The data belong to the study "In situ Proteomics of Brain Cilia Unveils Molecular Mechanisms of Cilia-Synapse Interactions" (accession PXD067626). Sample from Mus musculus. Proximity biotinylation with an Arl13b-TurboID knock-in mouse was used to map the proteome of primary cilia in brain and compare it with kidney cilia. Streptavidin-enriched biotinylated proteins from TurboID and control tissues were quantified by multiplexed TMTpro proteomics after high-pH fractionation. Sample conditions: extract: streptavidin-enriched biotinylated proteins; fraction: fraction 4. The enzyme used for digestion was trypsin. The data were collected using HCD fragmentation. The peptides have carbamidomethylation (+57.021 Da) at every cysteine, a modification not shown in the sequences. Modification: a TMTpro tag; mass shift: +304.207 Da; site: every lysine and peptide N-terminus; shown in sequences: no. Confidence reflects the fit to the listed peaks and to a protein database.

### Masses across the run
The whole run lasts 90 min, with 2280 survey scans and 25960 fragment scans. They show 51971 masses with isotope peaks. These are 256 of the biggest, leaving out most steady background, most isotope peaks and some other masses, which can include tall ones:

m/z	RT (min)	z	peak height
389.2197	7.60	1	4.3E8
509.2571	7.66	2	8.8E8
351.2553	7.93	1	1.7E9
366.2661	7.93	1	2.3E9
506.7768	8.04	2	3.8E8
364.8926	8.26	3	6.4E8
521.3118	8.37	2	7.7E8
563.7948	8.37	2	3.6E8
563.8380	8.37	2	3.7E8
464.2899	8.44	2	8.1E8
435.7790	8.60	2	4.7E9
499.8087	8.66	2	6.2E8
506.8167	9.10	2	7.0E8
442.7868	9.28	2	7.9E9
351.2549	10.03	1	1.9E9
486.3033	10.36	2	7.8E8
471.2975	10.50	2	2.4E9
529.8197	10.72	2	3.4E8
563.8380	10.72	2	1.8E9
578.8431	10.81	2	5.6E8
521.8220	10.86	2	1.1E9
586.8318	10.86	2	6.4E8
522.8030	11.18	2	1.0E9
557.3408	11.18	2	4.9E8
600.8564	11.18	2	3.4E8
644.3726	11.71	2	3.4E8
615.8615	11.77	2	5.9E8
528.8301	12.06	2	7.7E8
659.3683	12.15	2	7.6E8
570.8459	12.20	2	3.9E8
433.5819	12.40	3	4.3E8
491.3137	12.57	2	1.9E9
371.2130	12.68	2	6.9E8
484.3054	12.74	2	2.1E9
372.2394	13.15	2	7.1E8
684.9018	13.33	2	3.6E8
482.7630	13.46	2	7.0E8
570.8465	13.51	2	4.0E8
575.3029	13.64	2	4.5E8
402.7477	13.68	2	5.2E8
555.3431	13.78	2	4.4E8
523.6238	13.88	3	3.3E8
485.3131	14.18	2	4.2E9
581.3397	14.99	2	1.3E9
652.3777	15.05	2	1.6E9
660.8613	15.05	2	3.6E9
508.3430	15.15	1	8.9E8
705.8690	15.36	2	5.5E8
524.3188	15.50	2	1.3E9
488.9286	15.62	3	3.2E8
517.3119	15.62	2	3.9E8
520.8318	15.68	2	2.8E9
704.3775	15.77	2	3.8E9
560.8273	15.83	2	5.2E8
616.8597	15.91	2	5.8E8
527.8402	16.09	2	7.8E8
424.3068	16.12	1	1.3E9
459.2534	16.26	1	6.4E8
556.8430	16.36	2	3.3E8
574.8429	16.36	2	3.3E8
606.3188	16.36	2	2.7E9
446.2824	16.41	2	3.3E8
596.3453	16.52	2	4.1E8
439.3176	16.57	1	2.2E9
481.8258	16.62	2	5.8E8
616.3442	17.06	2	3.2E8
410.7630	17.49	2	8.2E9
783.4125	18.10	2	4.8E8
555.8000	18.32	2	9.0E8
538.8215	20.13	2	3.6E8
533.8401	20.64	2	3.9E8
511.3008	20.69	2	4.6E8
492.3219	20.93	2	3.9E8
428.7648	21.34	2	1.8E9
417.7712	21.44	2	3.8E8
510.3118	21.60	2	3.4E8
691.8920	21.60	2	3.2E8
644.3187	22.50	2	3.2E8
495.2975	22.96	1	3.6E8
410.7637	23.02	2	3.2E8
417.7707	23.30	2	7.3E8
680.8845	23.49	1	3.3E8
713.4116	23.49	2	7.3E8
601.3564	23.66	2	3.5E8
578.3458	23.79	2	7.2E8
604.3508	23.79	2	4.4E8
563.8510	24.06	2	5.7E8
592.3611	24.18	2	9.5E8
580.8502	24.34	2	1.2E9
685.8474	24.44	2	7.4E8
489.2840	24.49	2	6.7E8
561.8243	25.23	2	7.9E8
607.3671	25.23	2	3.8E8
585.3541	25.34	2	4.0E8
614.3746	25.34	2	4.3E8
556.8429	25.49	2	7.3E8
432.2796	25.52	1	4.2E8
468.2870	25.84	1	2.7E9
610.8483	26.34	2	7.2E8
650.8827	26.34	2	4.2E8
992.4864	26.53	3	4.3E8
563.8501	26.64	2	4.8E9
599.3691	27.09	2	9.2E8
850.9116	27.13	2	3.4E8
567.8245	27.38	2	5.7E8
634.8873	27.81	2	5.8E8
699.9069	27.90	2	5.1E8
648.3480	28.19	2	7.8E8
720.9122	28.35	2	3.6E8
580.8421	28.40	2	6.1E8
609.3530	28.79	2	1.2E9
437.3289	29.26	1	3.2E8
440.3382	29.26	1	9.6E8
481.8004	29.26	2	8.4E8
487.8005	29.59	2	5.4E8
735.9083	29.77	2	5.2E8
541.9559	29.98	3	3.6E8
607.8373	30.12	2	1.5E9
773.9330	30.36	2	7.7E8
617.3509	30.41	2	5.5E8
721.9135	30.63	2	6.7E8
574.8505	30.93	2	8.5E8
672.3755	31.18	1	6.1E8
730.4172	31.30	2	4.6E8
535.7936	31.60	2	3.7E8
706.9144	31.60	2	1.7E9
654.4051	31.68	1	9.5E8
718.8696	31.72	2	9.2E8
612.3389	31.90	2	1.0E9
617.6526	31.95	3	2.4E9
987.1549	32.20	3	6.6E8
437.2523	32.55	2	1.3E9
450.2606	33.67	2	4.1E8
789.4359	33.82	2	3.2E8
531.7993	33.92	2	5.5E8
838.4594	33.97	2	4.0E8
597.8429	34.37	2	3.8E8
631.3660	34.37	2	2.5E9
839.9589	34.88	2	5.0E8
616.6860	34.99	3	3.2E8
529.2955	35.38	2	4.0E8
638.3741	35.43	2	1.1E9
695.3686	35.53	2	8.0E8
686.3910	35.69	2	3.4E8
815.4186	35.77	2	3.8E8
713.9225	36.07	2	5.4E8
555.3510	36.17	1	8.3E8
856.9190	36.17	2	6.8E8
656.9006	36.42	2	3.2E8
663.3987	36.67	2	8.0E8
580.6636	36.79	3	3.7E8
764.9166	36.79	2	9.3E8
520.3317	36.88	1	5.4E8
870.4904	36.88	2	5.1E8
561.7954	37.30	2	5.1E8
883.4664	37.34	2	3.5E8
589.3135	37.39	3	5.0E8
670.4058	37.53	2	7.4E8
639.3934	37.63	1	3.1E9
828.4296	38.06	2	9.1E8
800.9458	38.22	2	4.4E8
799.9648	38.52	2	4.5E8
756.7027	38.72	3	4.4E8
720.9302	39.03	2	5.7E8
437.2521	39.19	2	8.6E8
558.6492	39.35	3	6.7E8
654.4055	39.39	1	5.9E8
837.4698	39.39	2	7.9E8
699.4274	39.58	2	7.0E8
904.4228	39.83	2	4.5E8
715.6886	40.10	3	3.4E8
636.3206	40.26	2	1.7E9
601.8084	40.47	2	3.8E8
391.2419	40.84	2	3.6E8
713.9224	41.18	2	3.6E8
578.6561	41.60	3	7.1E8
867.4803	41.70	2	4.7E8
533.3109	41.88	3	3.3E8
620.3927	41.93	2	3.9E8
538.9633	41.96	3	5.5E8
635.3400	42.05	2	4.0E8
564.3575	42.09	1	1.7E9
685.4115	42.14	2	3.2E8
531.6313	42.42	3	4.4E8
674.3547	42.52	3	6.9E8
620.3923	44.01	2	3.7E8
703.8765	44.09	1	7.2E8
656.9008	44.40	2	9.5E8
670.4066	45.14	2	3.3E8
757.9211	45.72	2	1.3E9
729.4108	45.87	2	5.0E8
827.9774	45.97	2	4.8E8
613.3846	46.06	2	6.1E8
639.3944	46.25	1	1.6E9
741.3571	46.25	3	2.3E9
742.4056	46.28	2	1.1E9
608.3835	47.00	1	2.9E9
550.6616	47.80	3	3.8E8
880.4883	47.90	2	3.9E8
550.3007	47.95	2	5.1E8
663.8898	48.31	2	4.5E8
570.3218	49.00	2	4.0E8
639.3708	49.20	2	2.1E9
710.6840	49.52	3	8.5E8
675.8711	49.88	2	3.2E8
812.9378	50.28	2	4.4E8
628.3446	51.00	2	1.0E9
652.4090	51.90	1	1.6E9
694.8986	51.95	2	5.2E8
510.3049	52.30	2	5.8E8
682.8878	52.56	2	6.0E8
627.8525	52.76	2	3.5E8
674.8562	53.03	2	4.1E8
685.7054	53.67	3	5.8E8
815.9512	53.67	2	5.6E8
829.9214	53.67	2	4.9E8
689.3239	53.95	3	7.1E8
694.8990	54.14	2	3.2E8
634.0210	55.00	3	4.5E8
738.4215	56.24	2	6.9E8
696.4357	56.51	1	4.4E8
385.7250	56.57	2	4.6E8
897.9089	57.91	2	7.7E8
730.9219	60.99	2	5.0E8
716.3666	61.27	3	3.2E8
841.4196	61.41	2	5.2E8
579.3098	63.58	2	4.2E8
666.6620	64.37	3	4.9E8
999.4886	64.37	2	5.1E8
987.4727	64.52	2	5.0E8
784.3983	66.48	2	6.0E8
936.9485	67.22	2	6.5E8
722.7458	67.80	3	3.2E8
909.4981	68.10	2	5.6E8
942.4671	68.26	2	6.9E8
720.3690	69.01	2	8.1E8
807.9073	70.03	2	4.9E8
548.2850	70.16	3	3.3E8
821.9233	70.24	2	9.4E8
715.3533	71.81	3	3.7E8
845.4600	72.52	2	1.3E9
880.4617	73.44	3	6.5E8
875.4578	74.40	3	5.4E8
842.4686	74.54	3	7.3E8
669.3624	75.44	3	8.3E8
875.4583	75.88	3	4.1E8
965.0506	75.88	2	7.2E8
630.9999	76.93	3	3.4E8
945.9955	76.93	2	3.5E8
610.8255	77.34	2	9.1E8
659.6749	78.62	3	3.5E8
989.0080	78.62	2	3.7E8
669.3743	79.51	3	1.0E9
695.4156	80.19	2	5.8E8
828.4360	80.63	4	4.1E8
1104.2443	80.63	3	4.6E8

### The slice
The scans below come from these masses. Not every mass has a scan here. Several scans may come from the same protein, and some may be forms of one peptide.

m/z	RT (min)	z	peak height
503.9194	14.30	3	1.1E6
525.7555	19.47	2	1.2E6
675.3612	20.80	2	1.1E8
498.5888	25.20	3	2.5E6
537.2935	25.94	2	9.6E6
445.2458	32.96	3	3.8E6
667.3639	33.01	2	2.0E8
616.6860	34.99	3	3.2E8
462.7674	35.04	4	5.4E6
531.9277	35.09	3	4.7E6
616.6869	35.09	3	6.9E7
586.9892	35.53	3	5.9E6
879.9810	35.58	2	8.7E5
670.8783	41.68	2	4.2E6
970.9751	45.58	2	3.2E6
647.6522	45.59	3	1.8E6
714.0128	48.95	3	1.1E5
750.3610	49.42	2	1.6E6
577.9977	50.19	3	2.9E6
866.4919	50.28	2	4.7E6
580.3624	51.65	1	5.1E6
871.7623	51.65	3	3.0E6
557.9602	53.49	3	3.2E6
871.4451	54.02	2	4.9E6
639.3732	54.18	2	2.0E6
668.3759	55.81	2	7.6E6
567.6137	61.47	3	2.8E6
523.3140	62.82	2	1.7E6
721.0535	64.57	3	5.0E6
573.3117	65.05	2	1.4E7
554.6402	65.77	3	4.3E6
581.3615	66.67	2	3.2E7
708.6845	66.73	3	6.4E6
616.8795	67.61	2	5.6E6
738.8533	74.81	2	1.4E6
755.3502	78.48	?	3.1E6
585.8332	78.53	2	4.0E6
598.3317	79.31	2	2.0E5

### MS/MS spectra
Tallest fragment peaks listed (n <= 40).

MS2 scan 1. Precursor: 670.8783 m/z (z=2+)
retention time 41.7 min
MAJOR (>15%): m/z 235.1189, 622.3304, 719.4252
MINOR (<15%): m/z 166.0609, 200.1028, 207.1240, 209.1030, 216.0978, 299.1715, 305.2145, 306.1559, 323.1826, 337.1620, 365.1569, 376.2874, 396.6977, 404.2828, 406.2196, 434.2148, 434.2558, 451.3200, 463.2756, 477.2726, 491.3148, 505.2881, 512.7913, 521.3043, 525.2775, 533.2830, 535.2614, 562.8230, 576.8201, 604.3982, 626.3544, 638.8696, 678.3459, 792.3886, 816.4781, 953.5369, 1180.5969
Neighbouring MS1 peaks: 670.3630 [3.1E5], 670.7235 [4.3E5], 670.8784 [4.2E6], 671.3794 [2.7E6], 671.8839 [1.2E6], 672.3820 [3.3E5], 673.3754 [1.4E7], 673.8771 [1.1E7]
Ions assigned: int AQ = 200.1028, int PH-28 = 207.1240, int HA = 209.1030, int PH = 235.1189, y3-18 = 299.1715, intact tag = 305.2145, int PHA = 306.1559, int HAQ = 337.1620, a1 = 376.2874, b1 = 404.2828, int PHAQ = 434.2148, b6^2+ = 477.2726, b2 = 491.3148, b7^2+ = 512.7913, y5 = 525.2775, int PHAQV = 533.2830, b8^2+ = 576.8201, b3 = 604.3982, y6 = 622.3304, b9^2+ = 626.3544, b4 = 719.4252, b5 = 816.4781, b6 = 953.5369
Best candidate: VSLDPHAQVA
Posterior probability: 99%

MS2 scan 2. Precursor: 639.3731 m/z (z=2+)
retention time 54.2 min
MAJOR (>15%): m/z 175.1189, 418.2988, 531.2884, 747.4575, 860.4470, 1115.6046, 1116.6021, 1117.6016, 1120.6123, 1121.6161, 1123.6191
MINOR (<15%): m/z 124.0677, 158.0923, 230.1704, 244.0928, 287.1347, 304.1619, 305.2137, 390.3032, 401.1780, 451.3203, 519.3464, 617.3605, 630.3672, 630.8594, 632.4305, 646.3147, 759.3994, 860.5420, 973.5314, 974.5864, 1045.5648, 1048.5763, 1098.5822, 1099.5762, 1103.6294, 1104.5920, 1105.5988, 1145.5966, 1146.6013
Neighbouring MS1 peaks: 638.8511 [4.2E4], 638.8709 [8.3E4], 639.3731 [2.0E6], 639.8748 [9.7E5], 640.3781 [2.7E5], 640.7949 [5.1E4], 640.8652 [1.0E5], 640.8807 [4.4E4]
Ions assigned: y1-17 = 158.0923, y1 = 175.1189, int NE = 244.0928, y2-17 = 287.1347, y2 = 304.1619, intact tag = 305.2137, a1 = 390.3032, y3-17 = 401.1780, b1 = 418.2988, b2 = 519.3464, y4 = 531.2884, precursor-18^2+ = 630.3672, precursor-17^2+ = 630.8594, b3 = 632.4305, y5 = 646.3147, b4 = 747.4575, y6 = 759.3994, y7 = 860.4470, b5 = 860.5420, b6 = 974.5864, b7 = 1103.6294
Best candidate: LTLDINER
Posterior probability: 99%

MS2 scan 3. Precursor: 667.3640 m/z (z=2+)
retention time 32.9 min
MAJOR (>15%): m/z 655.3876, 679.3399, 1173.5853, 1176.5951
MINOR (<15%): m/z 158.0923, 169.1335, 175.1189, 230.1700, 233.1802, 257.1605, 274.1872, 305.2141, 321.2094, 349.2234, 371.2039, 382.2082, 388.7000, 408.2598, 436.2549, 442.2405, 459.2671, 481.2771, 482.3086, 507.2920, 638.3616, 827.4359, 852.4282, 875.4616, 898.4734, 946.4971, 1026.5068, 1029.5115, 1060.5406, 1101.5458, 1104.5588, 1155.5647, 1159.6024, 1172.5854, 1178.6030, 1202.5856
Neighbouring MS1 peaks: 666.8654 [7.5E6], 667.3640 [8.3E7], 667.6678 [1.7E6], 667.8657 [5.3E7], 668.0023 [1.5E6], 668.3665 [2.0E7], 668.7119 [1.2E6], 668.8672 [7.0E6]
Ions assigned: y1-17 = 158.0923, y1 = 175.1189, y2-17 = 257.1605, y2 = 274.1872, intact tag = 305.2141, y3-17 = 371.2039, int PVAN = 382.2082, a1 = 408.2598, b1 = 436.2549, y4-17 = 442.2405, y4 = 459.2671, int PVANV = 481.2771, b2 = 507.2920, y6-17 = 638.3616, y6 = 655.3876, b4 = 679.3399, y8 = 827.4359, b6 = 875.4616, y9 = 898.4734, b7 = 946.4971, b8 = 1060.5406, b9 = 1159.6024
Best candidate: MAGDPVANVR
Posterior probability: 99%

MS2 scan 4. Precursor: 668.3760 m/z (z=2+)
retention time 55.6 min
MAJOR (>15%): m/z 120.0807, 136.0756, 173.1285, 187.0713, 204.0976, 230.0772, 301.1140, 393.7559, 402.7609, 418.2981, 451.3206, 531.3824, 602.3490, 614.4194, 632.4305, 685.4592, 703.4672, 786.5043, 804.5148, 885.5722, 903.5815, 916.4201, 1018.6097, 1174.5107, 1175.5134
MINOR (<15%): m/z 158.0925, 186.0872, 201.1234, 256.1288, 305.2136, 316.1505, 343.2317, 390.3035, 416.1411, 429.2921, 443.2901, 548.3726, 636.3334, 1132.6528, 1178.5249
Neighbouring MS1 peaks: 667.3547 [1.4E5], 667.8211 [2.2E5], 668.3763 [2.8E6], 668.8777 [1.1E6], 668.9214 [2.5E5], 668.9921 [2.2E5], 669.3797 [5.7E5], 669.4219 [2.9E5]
Ions assigned: int TV-28 = 173.1285, y2-18 = 186.0872, y2-17 = 187.0713, int TV = 201.1234, y2 = 204.0976, int DN = 230.0772, y3-17 = 301.1140, intact tag = 305.2136, int TVD = 316.1505, a1 = 390.3035, y4-17 = 416.1411, b1 = 418.2981, b2 = 531.3824, b3-18 = 614.4194, b3 = 632.4305, b4-18 = 685.4592, b4 = 703.4672, b5-18 = 786.5043, b5 = 804.5148, b6-18 = 885.5722, b6 = 903.5815, b7 = 1018.6097, b8 = 1132.6528
Best candidate: ILTATVDNAN
Posterior probability: 99%

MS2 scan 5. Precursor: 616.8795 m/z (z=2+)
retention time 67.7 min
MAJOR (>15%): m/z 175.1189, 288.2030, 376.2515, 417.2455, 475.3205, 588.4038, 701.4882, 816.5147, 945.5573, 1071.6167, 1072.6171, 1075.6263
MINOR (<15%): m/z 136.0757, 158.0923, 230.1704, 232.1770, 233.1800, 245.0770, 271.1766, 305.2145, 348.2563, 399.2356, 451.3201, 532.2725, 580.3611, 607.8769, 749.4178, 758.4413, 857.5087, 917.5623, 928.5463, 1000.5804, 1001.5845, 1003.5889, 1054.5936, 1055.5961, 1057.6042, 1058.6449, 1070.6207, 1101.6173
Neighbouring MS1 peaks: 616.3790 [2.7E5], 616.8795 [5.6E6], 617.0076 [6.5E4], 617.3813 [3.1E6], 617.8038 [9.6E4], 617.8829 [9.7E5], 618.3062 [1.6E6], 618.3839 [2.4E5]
Ions assigned: y1-17 = 158.0923, y1 = 175.1189, int DE = 245.0770, y2-17 = 271.1766, y2 = 288.2030, intact tag = 305.2145, a1 = 348.2563, b1 = 376.2515, y3-18 = 399.2356, y3 = 417.2455, b2 = 475.3205, y4 = 532.2725, b3 = 588.4038, precursor-18^2+ = 607.8769, b4 = 701.4882, y6 = 758.4413, b5 = 816.5147, y7 = 857.5087, a6 = 917.5623, b6 = 945.5573, b7 = 1058.6449
Best candidate: AVLIDELR
Posterior probability: 99%

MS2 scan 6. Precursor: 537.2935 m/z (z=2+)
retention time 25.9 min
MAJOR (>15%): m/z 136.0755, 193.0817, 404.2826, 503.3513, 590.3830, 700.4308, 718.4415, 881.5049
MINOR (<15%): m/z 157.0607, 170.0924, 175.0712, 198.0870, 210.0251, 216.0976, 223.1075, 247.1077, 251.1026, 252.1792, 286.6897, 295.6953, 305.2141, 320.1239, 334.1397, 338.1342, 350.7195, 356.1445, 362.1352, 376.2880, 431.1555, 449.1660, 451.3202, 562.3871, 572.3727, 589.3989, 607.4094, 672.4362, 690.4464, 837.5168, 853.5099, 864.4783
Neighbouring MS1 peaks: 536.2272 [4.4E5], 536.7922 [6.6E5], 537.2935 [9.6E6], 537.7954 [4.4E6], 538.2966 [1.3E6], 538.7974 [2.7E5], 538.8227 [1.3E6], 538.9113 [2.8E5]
Ions assigned: immonium Y = 136.0755, y2-18 = 175.0712, y2 = 193.0817, int SQ-18 = 198.0870, int SQ = 216.0976, int YS-28 = 223.1075, int YS = 251.1026, intact tag = 305.2141, y3-18 = 338.1342, y3 = 356.1445, a1 = 376.2880, b1 = 404.2826, b2 = 503.3513, a3 = 562.3871, b3-18 = 572.3727, b3 = 590.3830, a4 = 690.4464, b4-18 = 700.4308, b4 = 718.4415, a5 = 853.5099, b5-17 = 864.4783, b5 = 881.5049
Best candidate: VVSQYSS
Posterior probability: 95%

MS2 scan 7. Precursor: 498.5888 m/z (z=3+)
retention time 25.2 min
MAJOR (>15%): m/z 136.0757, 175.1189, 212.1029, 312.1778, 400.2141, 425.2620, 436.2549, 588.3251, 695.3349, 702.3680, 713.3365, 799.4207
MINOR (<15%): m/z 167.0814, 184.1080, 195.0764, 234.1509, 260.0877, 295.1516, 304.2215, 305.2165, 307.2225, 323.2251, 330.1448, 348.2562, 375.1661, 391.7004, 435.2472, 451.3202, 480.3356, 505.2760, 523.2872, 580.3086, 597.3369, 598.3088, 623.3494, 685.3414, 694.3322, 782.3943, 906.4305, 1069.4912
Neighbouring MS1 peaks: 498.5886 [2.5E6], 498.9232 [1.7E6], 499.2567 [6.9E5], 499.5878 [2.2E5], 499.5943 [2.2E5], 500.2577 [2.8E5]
Ions assigned: immonium Y = 136.0757, y1 = 175.1189, int PN-28 = 184.1080, int PN = 212.1029, int SGD = 260.0877, y2-17 = 295.1516, intact tag = 305.2165, y2 = 312.1778, int PNY = 375.1661, y6-17^2+ = 391.7004, y6^2+ = 400.2141, y3 = 425.2620, b1 = 436.2549, b2-18 = 505.2760, b2 = 523.2872, b3 = 580.3086, y4 = 588.3251, y5-17 = 685.3414, b4 = 695.3349, y5 = 702.3680, y6-17 = 782.3943, y6 = 799.4207, b6 = 906.4305, b7 = 1069.4912
Best candidate: MSGDPNYLHR
Posterior probability: 99%

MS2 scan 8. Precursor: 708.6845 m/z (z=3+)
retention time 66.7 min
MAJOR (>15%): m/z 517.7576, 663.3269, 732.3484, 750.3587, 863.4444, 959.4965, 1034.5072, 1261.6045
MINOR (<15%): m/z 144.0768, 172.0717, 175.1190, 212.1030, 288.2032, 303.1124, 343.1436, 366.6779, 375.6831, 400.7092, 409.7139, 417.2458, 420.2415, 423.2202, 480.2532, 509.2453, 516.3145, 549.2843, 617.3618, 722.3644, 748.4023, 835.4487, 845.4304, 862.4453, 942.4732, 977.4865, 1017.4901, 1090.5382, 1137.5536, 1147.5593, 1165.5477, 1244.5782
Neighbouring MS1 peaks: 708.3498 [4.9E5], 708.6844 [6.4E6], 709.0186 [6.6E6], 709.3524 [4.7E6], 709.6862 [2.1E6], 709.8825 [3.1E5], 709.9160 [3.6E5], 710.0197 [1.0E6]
Ions assigned: int NG-28 = 144.0768, int NG = 172.0717, y1 = 175.1190, int PN = 212.1030, y2 = 288.2032, int NGM = 303.1124, int MPN = 343.1436, y3 = 417.2458, b1 = 420.2415, y8^2+ = 480.2532, y4 = 516.3145, b2 = 549.2843, y5 = 617.3618, b3 = 663.3269, y13-18^2+ = 722.3644, b4-18 = 732.3484, y6 = 748.4023, b4 = 750.3587, a5 = 835.4487, b5-18 = 845.4304, y7 = 862.4453, b5 = 863.4444, y8-17 = 942.4732, y8 = 959.4965, b6 = 977.4865, b7-17 = 1017.4901, b7 = 1034.5072, y9 = 1090.5382, a8 = 1137.5536, y10 = 1147.5593, b8 = 1165.5477, y11 = 1261.6045
Best candidate: DENSINGMPNMTVELR
Posterior probability: 99%

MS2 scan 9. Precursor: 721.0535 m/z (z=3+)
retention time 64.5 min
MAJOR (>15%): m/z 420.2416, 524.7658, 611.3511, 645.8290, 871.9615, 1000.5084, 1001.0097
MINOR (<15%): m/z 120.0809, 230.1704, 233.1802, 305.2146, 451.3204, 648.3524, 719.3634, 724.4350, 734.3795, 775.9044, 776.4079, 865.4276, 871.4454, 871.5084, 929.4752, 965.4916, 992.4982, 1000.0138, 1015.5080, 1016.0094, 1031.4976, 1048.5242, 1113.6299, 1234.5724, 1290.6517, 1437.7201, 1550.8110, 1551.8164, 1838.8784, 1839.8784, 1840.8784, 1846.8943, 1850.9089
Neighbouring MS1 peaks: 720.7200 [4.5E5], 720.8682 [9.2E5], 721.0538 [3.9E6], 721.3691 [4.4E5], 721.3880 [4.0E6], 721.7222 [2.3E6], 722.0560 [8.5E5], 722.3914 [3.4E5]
Ions assigned: immonium F = 120.0809, intact tag = 305.2146, b1 = 420.2416, y1 = 451.3204, b6^2+ = 524.7658, y2 = 611.3511, b8^2+ = 645.8290, b3 = 648.3524, b9^2+ = 719.3634, y3 = 724.4350, b10^2+ = 775.9044, b10^2+ M+1 = 776.4079, y4 = 871.5084, b6-17 = 1031.4976, b6 = 1048.5242, y6 = 1113.6299, b8 = 1290.6517, b9 = 1437.7201, b10 = 1550.8110, b10 M+1 = 1551.8164
Best candidate: DVEREDIEFICK
Posterior probability: 99%

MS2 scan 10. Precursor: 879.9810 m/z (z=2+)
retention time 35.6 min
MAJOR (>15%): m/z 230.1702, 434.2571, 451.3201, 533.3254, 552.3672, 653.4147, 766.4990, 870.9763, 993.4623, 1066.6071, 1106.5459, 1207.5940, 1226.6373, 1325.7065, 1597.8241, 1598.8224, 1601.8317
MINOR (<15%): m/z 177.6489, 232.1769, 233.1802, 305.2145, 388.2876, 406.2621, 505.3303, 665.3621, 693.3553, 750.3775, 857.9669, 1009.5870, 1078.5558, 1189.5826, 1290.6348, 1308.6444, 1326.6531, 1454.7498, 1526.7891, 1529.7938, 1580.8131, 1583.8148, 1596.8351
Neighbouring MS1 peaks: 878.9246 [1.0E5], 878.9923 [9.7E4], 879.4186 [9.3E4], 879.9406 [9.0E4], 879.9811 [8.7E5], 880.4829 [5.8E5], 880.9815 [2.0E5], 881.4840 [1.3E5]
Ions assigned: intact tag = 305.2145, a1 = 406.2621, b1 = 434.2571, y1 = 451.3201, a2 = 505.3303, b2 = 533.3254, y2 = 552.3672, y3 = 653.4147, a3 = 665.3621, b3 = 693.3553, b4 = 750.3775, y4 = 766.4990, precursor-18^2+ = 870.9763, b6 = 993.4623, y6 = 1009.5870, y7 = 1066.6071, a7 = 1078.5558, b7 = 1106.5459, b8-18 = 1189.5826, b8 = 1207.5940, y8 = 1226.6373, b9-18 = 1290.6348, b9 = 1308.6444, y9 = 1325.7065
Best candidate: EVCGQDITTK
Posterior probability: 99%

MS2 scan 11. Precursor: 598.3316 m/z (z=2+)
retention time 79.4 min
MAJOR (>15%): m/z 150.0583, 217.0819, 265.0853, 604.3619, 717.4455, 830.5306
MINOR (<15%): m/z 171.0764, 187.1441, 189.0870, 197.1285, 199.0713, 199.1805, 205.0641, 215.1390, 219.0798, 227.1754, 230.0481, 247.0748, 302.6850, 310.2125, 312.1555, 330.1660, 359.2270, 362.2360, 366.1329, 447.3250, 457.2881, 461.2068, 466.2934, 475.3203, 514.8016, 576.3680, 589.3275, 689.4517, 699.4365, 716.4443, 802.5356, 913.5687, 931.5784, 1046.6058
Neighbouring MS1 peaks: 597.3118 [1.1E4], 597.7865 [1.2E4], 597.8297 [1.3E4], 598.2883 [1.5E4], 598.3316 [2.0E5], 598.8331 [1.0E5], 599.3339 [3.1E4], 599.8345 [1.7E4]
Ions assigned: y1 = 150.0583, int LT-28 = 187.1441, int TD-28 = 189.0870, int LT-18 = 197.1285, int TD-18 = 199.0713, int IL-28 = 199.1805, int LT = 215.1390, int TD = 217.0819, int IL = 227.1754, y2-18 = 247.0748, y2 = 265.0853, int LTD-18 = 312.1555, int LTD = 330.1660, b1 = 362.2360, y3 = 366.1329, a2 = 447.3250, y4-18 = 461.2068, b2 = 475.3203, a3 = 576.3680, precursor-18^2+ = 589.3275, b3 = 604.3619, a4 = 689.4517, b4-18 = 699.4365, b4 = 717.4455, a5 = 802.5356, b5 = 830.5306, b6-18 = 913.5687, b6 = 931.5784, b7 = 1046.6058
Best candidate: GLEILTDM
Posterior probability: 99%

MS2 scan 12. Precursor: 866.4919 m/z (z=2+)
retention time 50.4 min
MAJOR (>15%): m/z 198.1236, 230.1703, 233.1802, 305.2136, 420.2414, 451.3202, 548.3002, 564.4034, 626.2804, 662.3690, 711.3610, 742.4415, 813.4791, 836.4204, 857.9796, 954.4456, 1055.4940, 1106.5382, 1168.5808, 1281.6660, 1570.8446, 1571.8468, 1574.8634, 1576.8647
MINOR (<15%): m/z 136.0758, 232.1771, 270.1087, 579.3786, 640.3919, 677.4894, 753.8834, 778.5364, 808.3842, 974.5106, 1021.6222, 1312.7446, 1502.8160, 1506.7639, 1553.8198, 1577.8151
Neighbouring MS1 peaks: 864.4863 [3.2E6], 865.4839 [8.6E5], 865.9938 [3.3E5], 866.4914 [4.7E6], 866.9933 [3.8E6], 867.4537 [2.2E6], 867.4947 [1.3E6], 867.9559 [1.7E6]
Ions assigned: immonium Y = 136.0758, intact tag = 305.2136, b1 = 420.2414, y1 = 451.3202, b2 = 548.3002, y2 = 564.4034, y3 = 677.4894, b3 = 711.3610, y4 = 778.5364, b4-17 = 808.3842, precursor-17^2+ = 857.9796, b5 = 954.4456, y6 = 1021.6222, b6 = 1055.4940, b7 = 1168.5808, b8 = 1281.6660, y8 = 1312.7446
Best candidate: DQYNETLLK
Posterior probability: 99%

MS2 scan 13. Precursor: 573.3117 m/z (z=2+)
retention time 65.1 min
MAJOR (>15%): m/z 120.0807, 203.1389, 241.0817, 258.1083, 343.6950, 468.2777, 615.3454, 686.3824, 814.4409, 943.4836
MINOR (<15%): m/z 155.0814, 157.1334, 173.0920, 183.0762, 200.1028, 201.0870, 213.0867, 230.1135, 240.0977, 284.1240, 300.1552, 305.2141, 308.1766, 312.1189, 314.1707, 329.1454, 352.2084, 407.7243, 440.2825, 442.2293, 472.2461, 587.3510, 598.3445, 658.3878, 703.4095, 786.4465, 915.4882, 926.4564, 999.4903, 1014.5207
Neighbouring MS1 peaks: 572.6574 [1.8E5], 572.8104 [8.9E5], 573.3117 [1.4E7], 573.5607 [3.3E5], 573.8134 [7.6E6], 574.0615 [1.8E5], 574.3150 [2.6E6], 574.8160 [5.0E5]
Ions assigned: immonium F = 120.0807, int EA-28 = 173.0920, int EA-18 = 183.0762, int AQ = 200.1028, int EA = 201.0870, y2 = 203.1389, int QE-28 = 230.1135, int QE-18 = 240.0977, int QE = 258.1083, intact tag = 305.2141, y3-18 = 314.1707, int AQE = 329.1454, a1 = 440.2825, y4-18 = 442.2293, b1 = 468.2777, a2 = 587.3510, b2 = 615.3454, a3 = 658.3878, b3 = 686.3824, a4 = 786.4465, b4 = 814.4409, a5 = 915.4882, b5-17 = 926.4564, b5 = 943.4836, b6 = 1014.5207
Best candidate: YFAQEAL
Posterior probability: 75%
Runners-up: YFAQEAI 25%
Leucine and isoleucine cannot be told apart here.

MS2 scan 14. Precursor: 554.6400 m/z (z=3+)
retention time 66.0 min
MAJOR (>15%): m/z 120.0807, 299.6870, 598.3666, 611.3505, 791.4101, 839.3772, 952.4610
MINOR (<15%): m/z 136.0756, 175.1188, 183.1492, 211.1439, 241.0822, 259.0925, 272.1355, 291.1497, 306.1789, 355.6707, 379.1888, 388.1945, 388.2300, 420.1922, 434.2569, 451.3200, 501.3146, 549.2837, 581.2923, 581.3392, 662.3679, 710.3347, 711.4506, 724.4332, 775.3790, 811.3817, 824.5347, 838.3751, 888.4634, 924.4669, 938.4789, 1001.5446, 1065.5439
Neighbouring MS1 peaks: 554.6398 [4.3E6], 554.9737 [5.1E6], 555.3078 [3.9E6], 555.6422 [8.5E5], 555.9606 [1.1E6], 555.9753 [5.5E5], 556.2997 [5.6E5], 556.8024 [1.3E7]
Against scan 9, this peptide measures about 499.24 Da lighter. The peaks in common include that scan's y1, y2 and y3. Shifted by that mass: that scan's b6 to 549.2837 (b2 here), b8 to 791.4101 (b4 here), b9 to 938.4789 (b5 here).
Ions assigned: immonium F = 120.0807, y2^2+ = 306.1789, b1 = 434.2569, y1 = 451.3200, b2 = 549.2837, y2 = 611.3505, b3 = 662.3679, y3 = 724.4332, b4 = 791.4101, b5 = 938.4789
Best candidate: EDIEFICK
Posterior probability: 99%

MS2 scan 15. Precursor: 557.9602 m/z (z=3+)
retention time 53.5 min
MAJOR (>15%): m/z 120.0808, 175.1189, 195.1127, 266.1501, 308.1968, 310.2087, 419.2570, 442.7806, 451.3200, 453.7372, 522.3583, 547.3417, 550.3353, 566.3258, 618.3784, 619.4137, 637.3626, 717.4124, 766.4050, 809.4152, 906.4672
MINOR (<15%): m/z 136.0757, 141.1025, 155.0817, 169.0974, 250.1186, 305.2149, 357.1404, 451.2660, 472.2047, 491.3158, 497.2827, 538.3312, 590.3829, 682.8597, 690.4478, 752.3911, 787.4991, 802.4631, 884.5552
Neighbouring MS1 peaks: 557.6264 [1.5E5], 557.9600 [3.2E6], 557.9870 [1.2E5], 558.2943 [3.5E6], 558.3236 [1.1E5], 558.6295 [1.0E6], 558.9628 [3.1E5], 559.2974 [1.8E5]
Ions assigned: immonium F = 120.0808, immonium Y = 136.0757, int PG = 155.0817, y1 = 175.1189, intact tag = 305.2149, int PGSD = 357.1404, b1 = 419.2570, y3 = 451.2660, y8^2+ = 453.7372, a2 = 538.3312, y4 = 550.3353, b2 = 566.3258, b3 = 637.3626, y6 = 752.3911, b4 = 766.4050, y7 = 809.4152, y8 = 906.4672
Best candidate: NFAEPGSDVYLR
Posterior probability: 99%

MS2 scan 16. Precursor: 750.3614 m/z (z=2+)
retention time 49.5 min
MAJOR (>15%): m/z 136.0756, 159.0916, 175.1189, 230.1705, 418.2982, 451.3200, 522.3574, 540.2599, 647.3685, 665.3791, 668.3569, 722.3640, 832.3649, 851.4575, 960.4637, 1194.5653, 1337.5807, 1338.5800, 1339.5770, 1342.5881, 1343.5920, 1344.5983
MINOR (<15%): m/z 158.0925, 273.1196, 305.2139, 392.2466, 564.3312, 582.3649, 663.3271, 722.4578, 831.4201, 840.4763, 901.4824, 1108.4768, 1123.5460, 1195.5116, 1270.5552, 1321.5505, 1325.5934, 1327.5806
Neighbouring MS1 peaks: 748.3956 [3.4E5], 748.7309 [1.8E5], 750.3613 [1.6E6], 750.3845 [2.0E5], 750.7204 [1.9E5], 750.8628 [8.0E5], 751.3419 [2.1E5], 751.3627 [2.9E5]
Ions assigned: immonium Y = 136.0756, y1-17 = 158.0925, y1 = 175.1189, intact tag = 305.2139, b1 = 392.2466, y4 = 540.2599, b3 = 668.3569, b4 = 831.4201, y6 = 832.3649, b5 = 960.4637, y8 = 1108.4768, b7 = 1194.5653, b8 = 1325.5934
Best candidate: SFEYEYAMR
Posterior probability: 99%

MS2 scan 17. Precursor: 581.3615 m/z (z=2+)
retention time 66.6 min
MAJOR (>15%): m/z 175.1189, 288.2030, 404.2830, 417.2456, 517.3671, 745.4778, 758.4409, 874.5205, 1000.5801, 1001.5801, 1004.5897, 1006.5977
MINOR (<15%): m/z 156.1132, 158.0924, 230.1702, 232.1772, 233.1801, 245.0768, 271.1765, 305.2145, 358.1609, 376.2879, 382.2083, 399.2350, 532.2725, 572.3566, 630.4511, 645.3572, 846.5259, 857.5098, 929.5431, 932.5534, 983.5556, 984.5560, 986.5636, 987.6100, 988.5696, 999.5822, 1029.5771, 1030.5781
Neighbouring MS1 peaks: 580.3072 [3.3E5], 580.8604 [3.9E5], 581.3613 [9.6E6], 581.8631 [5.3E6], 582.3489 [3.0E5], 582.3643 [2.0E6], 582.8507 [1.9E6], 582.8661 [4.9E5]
Against scan 5, this peptide measures about 71.04 Da lighter. Shared peaks include that scan's y1, y2, y3, y4 and y6. Moved by the same mass: scan 5's b2 to 404.2830 (b1 here), b3 to 517.3671 (b2 here), b4 to 630.4511 (b3 here), b5 to 745.4778 (b4 here), b6 to 874.5205 (b5 here).
Ions assigned: y1-17 = 158.0924, y1 = 175.1189, int DE = 245.0768, y2-17 = 271.1765, y2 = 288.2030, intact tag = 305.2145, int IDE = 358.1609, a1 = 376.2879, y3-18 = 399.2350, b1 = 404.2830, y3 = 417.2456, b2 = 517.3671, y4 = 532.2725, precursor-18^2+ = 572.3566, b3 = 630.4511, y5 = 645.3572, b4 = 745.4778, y6 = 758.4409, a5 = 846.5259, b5 = 874.5205, b6 = 987.6100
Best candidate: VLIDELR
Posterior probability: 99%

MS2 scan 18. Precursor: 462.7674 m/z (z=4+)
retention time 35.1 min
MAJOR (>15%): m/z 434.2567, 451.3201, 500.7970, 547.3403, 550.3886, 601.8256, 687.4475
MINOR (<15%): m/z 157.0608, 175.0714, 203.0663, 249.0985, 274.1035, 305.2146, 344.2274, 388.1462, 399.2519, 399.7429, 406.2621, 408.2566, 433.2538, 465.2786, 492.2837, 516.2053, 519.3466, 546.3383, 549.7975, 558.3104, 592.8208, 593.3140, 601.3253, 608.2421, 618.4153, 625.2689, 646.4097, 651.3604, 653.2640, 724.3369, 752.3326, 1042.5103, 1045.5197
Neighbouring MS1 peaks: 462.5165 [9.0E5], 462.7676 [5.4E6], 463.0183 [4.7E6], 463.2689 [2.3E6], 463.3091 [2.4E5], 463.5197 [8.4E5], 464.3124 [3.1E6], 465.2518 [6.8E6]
Ions assigned: int SD-28 = 175.0714, int SD = 203.0663, int SDA = 274.1035, intact tag = 305.2146, y3^2+ = 344.2274, int SDAN = 388.1462, y4-17^2+ = 399.7429, a1 = 406.2621, y4^2+ = 408.2566, b1 = 434.2567, y1 = 451.3201, y5^2+ = 465.2786, y6-17^2+ = 492.2837, y6^2+ = 500.7970, a2 = 519.3466, b2 = 547.3403, y7-17^2+ = 549.7975, y2 = 550.3886, y7^2+ = 558.3104, y8-18^2+ = 592.8208, y8-17^2+ = 593.3140, y8^2+ = 601.8256, a3 = 618.4153, b3 = 646.4097, y9^2+ = 651.3604, y3 = 687.4475
Best candidate: ELVSDANQHVK
Posterior probability: 99%

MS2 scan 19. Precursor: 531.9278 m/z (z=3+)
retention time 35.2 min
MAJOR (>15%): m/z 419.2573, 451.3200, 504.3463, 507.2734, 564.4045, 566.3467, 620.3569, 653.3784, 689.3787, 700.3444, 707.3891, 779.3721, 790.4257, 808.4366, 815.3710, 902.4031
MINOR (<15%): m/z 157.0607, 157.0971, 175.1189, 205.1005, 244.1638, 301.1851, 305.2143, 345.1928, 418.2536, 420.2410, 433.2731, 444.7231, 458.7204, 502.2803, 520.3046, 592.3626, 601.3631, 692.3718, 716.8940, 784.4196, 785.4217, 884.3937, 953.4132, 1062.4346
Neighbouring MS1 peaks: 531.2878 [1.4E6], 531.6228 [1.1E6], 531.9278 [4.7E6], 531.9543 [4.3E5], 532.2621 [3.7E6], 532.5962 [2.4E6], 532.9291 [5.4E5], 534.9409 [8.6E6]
Ions assigned: y1 = 175.1189, intact tag = 305.2143, b1 = 419.2573, y4 = 502.2803, a2 = 504.3463, b3 = 692.3718, y6 = 700.3444, y7 = 815.3710, y8-18 = 884.3937, y8 = 902.4031, y9 = 1062.4346
Best candidate: NLCSDDT(-h2o)PMVR
Posterior probability: 65%
Runners-up: NLCSDD(-h2o)TPMVR 25%
Too few site-determining ions to place the modification firmly.

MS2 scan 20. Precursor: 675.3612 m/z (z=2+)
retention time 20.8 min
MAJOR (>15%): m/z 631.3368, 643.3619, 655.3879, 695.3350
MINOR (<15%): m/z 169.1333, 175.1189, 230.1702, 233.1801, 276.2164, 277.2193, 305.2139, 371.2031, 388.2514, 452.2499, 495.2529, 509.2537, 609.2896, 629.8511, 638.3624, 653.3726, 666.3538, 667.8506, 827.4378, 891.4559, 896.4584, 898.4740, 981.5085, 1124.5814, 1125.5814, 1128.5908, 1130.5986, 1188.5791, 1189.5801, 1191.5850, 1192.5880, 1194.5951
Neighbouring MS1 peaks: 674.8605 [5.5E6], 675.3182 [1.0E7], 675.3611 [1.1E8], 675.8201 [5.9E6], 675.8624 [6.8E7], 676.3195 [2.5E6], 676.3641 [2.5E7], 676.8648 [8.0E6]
Compared with scan 3, the neutral mass is about 15.99 Da heavier. Shared peaks include that scan's y1, y6, y8 and y9. Shifted by that mass: scan 3's b1 to 452.2499, b4 to 695.3350, b6 to 891.4559.
Ions assigned: y1 = 175.1189, intact tag = 305.2139, y3-17 = 371.2031, b1 = 452.2499, b4-64 = 631.3368, y6-17 = 638.3624, precursor-64^2+ = 643.3619, y6 = 655.3879, precursor-18^2+ = 666.3538, b4 = 695.3350, y8 = 827.4378, b6 = 891.4559, y9 = 898.4740
Best candidate: M(ox)AGDPVANVR
Posterior probability: 99%

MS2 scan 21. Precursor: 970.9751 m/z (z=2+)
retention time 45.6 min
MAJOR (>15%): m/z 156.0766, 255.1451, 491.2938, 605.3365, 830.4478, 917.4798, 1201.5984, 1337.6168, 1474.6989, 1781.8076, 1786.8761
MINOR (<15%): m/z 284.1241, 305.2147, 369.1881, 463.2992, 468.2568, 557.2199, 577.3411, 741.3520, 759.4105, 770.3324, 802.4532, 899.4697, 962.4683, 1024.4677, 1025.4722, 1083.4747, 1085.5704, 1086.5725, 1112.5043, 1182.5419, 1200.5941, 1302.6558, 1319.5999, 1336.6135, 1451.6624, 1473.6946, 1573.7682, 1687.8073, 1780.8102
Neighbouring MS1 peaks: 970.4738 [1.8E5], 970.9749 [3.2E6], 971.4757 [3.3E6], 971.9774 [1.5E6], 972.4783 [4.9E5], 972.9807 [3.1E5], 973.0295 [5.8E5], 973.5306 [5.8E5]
Ions assigned: y1 = 156.0766, y2 = 255.1451, int PAD = 284.1241, intact tag = 305.2147, y3 = 369.1881, a1 = 463.2992, y4 = 468.2568, b1 = 491.2938, int PADTGD = 557.2199, a2 = 577.3411, b2 = 605.3365, y7 = 741.3520, b4 = 759.4105, a5 = 802.4532, b5 = 830.4478, b6-18 = 899.4697, b6 = 917.4798, precursor-17^2+ = 962.4683, y10 = 1024.4677, y10 M+1 = 1025.4722, b8 = 1085.5704, b8 M+1 = 1086.5725, y12 = 1182.5419, b9 = 1200.5941, y14 = 1336.6135, b12 = 1473.6946
Best candidate: WNPGASPADTGDVNVH
Posterior probability: 99%

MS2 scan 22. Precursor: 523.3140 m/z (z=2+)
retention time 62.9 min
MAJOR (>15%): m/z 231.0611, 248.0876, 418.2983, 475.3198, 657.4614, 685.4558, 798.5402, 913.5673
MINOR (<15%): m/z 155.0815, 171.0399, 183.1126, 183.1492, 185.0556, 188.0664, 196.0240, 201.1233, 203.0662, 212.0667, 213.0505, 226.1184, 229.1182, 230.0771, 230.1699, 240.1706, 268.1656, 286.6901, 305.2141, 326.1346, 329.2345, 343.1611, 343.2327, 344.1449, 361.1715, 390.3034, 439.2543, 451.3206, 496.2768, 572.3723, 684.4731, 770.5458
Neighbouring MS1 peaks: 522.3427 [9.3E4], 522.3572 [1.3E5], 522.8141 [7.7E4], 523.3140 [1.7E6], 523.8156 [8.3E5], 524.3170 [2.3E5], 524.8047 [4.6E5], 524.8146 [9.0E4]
Ions assigned: int GP = 155.0815, int LD-28 = 201.1233, int LD = 229.1182, y2-18 = 230.0771, y2-17 = 231.0611, y2 = 248.0876, int GPI = 268.1656, intact tag = 305.2141, y3-18 = 343.1611, y3-17 = 344.1449, y3 = 361.1715, a1 = 390.3034, b1 = 418.2983, int PILD = 439.2543, b2 = 475.3198, b3 = 572.3723, a4 = 657.4614, b4 = 685.4558, a5 = 770.5458, b5 = 798.5402, b6 = 913.5673
Best candidate: IGPILDN
Posterior probability: 99%

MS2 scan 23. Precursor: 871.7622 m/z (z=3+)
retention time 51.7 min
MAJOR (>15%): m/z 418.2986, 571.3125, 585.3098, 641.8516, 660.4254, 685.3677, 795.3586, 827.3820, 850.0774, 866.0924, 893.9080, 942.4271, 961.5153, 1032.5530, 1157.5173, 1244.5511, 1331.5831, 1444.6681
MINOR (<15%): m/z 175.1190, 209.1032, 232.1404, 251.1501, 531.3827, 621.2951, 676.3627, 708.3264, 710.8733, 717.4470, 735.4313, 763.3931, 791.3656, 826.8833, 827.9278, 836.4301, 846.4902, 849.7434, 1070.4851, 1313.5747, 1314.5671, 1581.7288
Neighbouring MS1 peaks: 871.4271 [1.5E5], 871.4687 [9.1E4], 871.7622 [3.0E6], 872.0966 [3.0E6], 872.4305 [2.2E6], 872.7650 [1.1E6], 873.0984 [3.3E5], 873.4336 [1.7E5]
Ions assigned: y1 = 175.1190, int AH = 209.1032, int HL = 251.1501, b1 = 418.2986, b2 = 531.3827, b8^2+ = 585.3098, y6 = 621.2951, b9^2+ = 641.8516, b3 = 660.4254, b10-18^2+ = 676.3627, b10^2+ = 685.3677, y7 = 708.3264, b4 = 717.4470, b12-18^2+ = 763.3931, y15^2+ = 791.3656, y8 = 795.3586, y16^2+ = 826.8833, b13^2+ = 836.4301, b5 = 846.4902, precursor-17^3+ = 866.0924, y9 = 942.4271, b6 = 961.5153, b7 = 1032.5530, y10 = 1070.4851, y11 = 1157.5173, y12 = 1244.5511, y13-18 = 1313.5747, y13-17 = 1314.5671, y13 = 1331.5831, y14 = 1444.6681, y15 = 1581.7288
Best candidate: LLEGEDAHLSSSQFSSGSQSSR
Posterior probability: 99%

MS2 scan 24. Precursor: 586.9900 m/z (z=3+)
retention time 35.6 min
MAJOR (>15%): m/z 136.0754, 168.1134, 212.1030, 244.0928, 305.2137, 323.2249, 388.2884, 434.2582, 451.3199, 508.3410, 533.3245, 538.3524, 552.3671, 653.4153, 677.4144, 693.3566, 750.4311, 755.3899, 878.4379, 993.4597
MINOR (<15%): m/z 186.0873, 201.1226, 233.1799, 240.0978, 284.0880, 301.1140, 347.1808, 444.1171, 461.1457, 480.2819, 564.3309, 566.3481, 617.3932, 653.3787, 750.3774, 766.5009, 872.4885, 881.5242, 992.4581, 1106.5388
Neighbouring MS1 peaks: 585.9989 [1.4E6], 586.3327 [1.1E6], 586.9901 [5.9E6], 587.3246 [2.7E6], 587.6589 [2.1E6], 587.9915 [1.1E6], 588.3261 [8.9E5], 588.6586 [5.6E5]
Same neutral mass as scan 10, at another charge and at about the same time. The peaks in common include that scan's b3, b4, b6, b7, y1, y2, y3 and y4.
Ions assigned: int GQ = 186.0873, int QD = 244.0928, int GQD = 301.1140, intact tag = 305.2137, b1 = 434.2582, y1 = 451.3199, int CGQD = 461.1457, b2 = 533.3245, y2 = 552.3671, y3 = 653.4153, b3 = 693.3566, b4 = 750.3774, y4 = 766.5009, b5 = 878.4379, y5 = 881.5242, b6 = 993.4597, b7 = 1106.5388
Best candidate: EVCGQDITTK
Posterior probability: 99%

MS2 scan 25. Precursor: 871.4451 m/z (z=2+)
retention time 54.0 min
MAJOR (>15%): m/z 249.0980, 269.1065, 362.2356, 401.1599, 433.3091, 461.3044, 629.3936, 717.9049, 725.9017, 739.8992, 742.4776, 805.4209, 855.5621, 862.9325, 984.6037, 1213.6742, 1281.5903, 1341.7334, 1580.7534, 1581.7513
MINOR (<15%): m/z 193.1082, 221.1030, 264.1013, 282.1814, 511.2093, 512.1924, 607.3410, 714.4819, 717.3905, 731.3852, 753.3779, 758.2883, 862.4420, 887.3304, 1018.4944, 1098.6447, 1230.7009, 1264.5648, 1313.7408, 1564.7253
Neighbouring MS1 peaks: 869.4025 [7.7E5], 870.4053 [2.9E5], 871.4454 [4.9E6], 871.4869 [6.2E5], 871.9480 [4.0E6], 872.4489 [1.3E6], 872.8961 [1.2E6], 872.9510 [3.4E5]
Ions assigned: y2 = 264.1013, int HM = 269.1065, int PAL = 282.1814, b1 = 362.2356, y3 = 401.1599, a2 = 433.3091, b2 = 461.3044, y4-18 = 511.2093, y4-17 = 512.1924, b4 = 629.3936, a5 = 714.4819, b11-17^2+ = 731.3852, b11^2+ = 739.8992, b5 = 742.4776, y6 = 758.2883, b12^2+ = 805.4209, b6 = 855.5621, precursor-18^2+ = 862.4420, precursor-17^2+ = 862.9325, y7 = 887.3304, b7 = 984.6037, b8 = 1098.6447, b9 = 1213.6742, y11-17 = 1264.5648, y11 = 1281.5903, a10 = 1313.7408, b10 = 1341.7334
Best candidate: GVPALIENDQHMN
Posterior probability: 99%

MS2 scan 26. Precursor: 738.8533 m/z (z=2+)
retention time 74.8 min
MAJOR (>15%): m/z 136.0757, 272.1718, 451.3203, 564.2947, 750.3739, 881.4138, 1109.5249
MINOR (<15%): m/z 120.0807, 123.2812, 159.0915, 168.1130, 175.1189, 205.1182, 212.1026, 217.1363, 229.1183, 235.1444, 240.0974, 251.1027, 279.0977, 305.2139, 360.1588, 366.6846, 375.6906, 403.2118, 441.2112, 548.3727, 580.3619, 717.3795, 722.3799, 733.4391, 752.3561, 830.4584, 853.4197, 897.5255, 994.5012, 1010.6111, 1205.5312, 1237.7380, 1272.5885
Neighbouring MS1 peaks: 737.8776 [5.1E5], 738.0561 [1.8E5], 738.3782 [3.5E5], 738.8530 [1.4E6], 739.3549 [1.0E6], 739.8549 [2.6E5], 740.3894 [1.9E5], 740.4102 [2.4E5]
Ions assigned: immonium Y = 136.0757, immonium W = 159.0915, y2 = 205.1182, int ID = 229.1183, int DY-28 = 251.1027, int DY = 279.0977, intact tag = 305.2139, int MID = 360.1588, b3 = 564.2947, a4 = 722.3799, b4 = 750.3739, a5 = 853.4197, b5 = 881.4138, b6 = 994.5012, b7 = 1109.5249, b8 = 1272.5885
Best candidate: SGDWMIDYVS
Posterior probability: 99%

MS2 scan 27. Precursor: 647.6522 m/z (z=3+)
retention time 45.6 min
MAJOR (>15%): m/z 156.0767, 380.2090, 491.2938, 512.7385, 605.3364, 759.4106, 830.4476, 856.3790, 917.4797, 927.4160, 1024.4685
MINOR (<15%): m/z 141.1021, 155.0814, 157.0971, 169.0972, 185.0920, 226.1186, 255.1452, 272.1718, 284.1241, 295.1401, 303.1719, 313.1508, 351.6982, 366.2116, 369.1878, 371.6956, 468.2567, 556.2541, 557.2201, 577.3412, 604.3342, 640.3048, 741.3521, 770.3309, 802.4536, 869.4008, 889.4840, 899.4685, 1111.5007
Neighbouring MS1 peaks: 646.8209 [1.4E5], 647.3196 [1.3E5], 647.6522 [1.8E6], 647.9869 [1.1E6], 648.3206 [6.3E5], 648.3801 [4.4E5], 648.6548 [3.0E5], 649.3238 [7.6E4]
The same neutral mass as scan 21, at another charge and at about the same time. Recurring here: that scan's b5, b6, y1, y2, y3, y4, y7 and y10.
Ions assigned: int PA-28 = 141.1021, int PG = 155.0814, y1 = 156.0767, int SP-28 = 157.0971, int PA = 169.0972, int SP = 185.0920, y4-17^2+ = 226.1186, y2 = 255.1452, int PAD = 284.1241, int PGAS = 313.1508, y3 = 369.1878, y4 = 468.2567, b1 = 491.2938, y10^2+ = 512.7385, y11^2+ = 556.2541, int PADTGD = 557.2201, a2 = 577.3412, b2 = 605.3364, y6 = 640.3048, y7 = 741.3521, b4 = 759.4106, a5 = 802.4536, b5 = 830.4476, y8 = 856.3790, a6 = 889.4840, b6-18 = 899.4685, b6 = 917.4797, y9 = 927.4160, y10 = 1024.4685, y11 = 1111.5007
Best candidate: WNPGASPADTGDVNVH
Posterior probability: 99%

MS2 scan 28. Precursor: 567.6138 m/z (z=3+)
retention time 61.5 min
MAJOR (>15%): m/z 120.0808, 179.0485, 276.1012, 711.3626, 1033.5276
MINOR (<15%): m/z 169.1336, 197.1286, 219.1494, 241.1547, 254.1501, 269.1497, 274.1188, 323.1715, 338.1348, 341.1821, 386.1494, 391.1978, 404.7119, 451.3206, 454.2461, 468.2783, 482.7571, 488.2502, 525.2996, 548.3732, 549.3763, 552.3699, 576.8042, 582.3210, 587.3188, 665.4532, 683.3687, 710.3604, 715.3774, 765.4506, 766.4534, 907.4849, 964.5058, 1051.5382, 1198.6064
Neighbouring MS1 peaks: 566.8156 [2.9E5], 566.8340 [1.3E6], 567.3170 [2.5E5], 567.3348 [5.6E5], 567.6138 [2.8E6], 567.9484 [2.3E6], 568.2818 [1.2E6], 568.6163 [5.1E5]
Ions assigned: immonium F = 120.0808, int PV-28 = 169.1336, y1 = 179.0485, int PV = 197.1286, int PVG = 254.1501, y2 = 276.1012, int PVGS = 341.1821, y3-18 = 386.1494, int VGSF = 391.1978, b1 = 468.2783, int PVGSF = 488.2502, b2 = 525.2996, b3 = 582.3210, int PVGSFV = 587.3188, a4 = 683.3687, b4 = 711.3626, b6 = 907.4849, b7 = 964.5058, b8-18 = 1033.5276, b8 = 1051.5382, b9 = 1198.6064
Best candidate: YGGEPVGSFVQPC
Posterior probability: 99%

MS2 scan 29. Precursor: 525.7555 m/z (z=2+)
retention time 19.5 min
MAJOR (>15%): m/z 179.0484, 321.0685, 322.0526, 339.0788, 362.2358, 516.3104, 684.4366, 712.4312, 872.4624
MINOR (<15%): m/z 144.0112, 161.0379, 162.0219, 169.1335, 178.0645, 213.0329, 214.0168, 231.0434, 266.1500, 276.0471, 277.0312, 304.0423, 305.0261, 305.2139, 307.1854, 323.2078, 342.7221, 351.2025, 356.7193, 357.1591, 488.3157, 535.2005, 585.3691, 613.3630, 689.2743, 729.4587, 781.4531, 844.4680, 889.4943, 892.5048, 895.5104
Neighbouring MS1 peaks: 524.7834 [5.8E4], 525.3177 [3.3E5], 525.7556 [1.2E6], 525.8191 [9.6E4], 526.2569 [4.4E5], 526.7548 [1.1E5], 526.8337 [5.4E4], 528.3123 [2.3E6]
Ions assigned: y1-18 = 161.0379, y1 = 179.0484, intact tag = 305.2139, y2-18 = 321.0685, y2 = 339.0788, int PGPV = 351.2025, int PVC = 357.1591, b1 = 362.2358, a3 = 488.3157, b3 = 516.3104, y4 = 535.2005, a4 = 585.3691, b4 = 613.3630, a5 = 684.4366, y6 = 689.2743, b5 = 712.4312, a6 = 844.4680, b6 = 872.4624
Best candidate: GPGPVCC
Posterior probability: 98%

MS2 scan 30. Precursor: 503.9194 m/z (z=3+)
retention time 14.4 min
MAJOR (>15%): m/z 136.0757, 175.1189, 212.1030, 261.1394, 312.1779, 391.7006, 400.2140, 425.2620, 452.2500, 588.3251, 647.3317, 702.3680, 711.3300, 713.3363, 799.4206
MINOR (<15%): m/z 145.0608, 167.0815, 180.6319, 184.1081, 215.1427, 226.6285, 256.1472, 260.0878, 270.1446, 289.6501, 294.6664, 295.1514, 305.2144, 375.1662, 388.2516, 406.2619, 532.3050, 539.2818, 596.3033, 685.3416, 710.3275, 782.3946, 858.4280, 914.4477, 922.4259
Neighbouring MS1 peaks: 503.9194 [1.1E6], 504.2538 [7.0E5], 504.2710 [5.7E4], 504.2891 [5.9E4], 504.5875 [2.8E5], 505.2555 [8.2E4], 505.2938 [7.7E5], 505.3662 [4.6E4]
Against scan 7, the neutral mass is about 15.99 Da heavier. Recurring here: that scan's y1, y2, y3, y4, y5, y6 and y6^2+. Shifted by that mass: scan 7's b1 to 452.2500, b2 to 539.2818, b3 to 596.3033, b4 to 711.3300, b6 to 922.4259.
Ions assigned: immonium Y = 136.0757, int SG = 145.0608, y1 = 175.1189, int PN-28 = 184.1081, int PN = 212.1030, int SGD = 260.0878, y4^2+ = 294.6664, y2-17 = 295.1514, intact tag = 305.2144, y2 = 312.1779, int PNY = 375.1662, y6-17^2+ = 391.7006, y6^2+ = 400.2140, y3 = 425.2620, b1 = 452.2500, b3-64 = 532.3050, b2 = 539.2818, y4 = 588.3251, b3 = 596.3033, b4-64 = 647.3317, y5-17 = 685.3416, y5 = 702.3680, b4 = 711.3300, y6-17 = 782.3946, y6 = 799.4206, b6-64 = 858.4280, y7 = 914.4477, b6 = 922.4259
Best candidate: M(ox)SGDPNYLHR
Posterior probability: 99%

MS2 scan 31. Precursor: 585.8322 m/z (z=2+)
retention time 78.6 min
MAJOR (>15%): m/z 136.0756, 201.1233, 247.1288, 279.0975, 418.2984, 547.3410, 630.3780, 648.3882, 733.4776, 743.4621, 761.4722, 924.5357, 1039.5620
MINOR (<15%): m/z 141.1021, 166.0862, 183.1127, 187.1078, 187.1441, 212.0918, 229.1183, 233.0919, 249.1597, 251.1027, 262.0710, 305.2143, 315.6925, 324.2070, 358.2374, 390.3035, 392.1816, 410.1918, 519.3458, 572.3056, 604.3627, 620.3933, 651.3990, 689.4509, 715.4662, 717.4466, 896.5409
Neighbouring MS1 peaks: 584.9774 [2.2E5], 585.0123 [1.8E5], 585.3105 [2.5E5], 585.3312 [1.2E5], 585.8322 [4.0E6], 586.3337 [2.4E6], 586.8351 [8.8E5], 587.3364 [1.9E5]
Ions assigned: immonium Y = 136.0756, y2-18 = 229.1183, y2 = 247.1288, int YD-28 = 251.1027, int YD = 279.0975, intact tag = 305.2143, a1 = 390.3035, y3-18 = 392.1816, y3 = 410.1918, b1 = 418.2984, a2 = 519.3458, b2 = 547.3410, a3 = 620.3933, b3-18 = 630.3780, b3 = 648.3882, a4 = 733.4776, b4-18 = 743.4621, b4 = 761.4722, a5 = 896.5409, b5 = 924.5357, b6 = 1039.5620
Best candidate: LETLYDL
Posterior probability: 99%

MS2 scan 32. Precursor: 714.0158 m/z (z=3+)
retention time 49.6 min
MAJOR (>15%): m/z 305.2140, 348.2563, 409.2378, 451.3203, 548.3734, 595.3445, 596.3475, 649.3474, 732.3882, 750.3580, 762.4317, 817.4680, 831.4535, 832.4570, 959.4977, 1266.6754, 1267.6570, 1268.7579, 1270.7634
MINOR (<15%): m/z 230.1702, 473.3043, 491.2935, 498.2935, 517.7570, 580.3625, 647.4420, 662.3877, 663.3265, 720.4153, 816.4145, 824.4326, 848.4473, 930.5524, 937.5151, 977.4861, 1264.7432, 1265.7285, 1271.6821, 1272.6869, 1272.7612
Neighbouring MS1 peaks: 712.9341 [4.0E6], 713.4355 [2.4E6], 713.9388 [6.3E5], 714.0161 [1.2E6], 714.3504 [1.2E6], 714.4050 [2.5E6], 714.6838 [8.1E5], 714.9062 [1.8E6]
Compared with scan 8, this peptide measures about 15.99 Da heavier. Recurring here: scan 8's b3, b4, b6 and y8.
Ions assigned: intact tag = 305.2140, y4-18 = 498.2935, b3 = 663.3265, b4 = 750.3580, y8 = 959.4977, b6 = 977.4861
Best candidate: DENSINGM(ox)PNMTVELR
Posterior probability: 90%

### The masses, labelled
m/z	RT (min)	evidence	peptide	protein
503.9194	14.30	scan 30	M(ox)SGDPNYLHR	Ppp2r1a
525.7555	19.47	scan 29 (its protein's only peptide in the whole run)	GPGPVCC	Tecpr1 (rests on one peptide)
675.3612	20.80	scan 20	M(ox)AGDPVANVR	Ppp2r1a
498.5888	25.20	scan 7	MSGDPNYLHR	Ppp2r1a
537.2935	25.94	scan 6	VVSQYSS	Cct4
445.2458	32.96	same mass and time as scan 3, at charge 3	MAGDPVANVR	Ppp2r1a
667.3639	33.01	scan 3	MAGDPVANVR	Ppp2r1a
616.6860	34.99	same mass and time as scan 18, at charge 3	ELVSDANQHVK	Ppp2r1a
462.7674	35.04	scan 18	ELVSDANQHVK	Ppp2r1a
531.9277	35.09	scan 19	NLCSDDT(-h2o)PMVR (site uncertain)	Ppp2r1a
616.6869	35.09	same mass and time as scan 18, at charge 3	ELVSDANQHVK	Ppp2r1a
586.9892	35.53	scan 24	EVCGQDITTK	Ppp2r1a
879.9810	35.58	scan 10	EVCGQDITTK	Ppp2r1a
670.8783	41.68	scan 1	VSLDPHAQVA	Agl
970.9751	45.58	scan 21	WNPGASPADTGDVNVH	Agl
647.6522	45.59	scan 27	WNPGASPADTGDVNVH	Agl
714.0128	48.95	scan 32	DENSINGM(ox)PNMTVELR	Agl
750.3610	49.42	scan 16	SFEYEYAMR	Nono
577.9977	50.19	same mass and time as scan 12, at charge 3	DQYNETLLK	Exoc6
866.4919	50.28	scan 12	DQYNETLLK	Exoc6
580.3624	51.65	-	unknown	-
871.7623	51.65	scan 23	LLEGEDAHLSSSQFSSGSQSSR	KRT14 of Homo sapiens (or a close relative), a contaminant
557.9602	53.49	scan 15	NFAEPGSDVYLR	Agl
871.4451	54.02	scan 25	GVPALIENDQHMN	Agl
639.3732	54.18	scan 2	LTLDINER	Upf2
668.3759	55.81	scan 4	ILTATVDNAN	KRT14 of Homo sapiens (or a close relative), a contaminant
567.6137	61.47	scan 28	YGGEPVGSFVQPC	Agl
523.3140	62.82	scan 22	IGPILDN	Ppp2r1a
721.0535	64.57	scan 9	DVEREDIEFICK	Cct4
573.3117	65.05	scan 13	YFAQEAL (I or L uncertain)	Ppp2r1a (or a close relative)
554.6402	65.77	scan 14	EDIEFICK	Cct4
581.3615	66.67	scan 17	VLIDELR	Ppp2r1a (or a close relative)
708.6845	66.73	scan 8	DENSINGMPNMTVELR	Agl
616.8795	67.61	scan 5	AVLIDELR	Ppp2r1a (or a close relative)
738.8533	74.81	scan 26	SGDWMIDYVS	Agl
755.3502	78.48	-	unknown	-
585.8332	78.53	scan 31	LETLYDL	Agl
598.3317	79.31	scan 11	GLEILTDM	Cct4

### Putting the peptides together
- Scans 1, 8, 15, 21, 25, 26, 27, 28, 31 and 32: 8 peptides of Glycogen debranching enzyme (Agl, F8VPN4). These scans cover residues 270-282, 470-481, 596-608, 680-695, 792-807, 850-859, 962-971 and 1526-1532 of its 1532 residues.
- Scans 3, 5, 7, 10, 13, 17, 18, 19, 20, 22, 24 and 30: 9 peptides of Serine/threonine-protein phosphatase 2A 65 kDa regulatory subunit A alpha isoform (Ppp2r1a, Q76MZ3). These scans cover residues 14-21, 172-182, 332-342, 489-498, 510-519, 528-537, 547-553 and 577-583 of its 589 residues. 3 of the peptides could also come from a close relative.
- Scans 4 and 23: 2 peptides of Keratin, type I cytoskeletal 14 (KRT14, P02533, Homo sapiens), a common contaminant. These scans cover residues 176-185 and 418-439 of its 472 residues.
- Scans 6, 9, 11 and 14: 4 peptides of T-complex protein 1 subunit delta (Cct4, P80315). These scans cover residues 144-151, 175-181 and 327-338 of its 539 residues.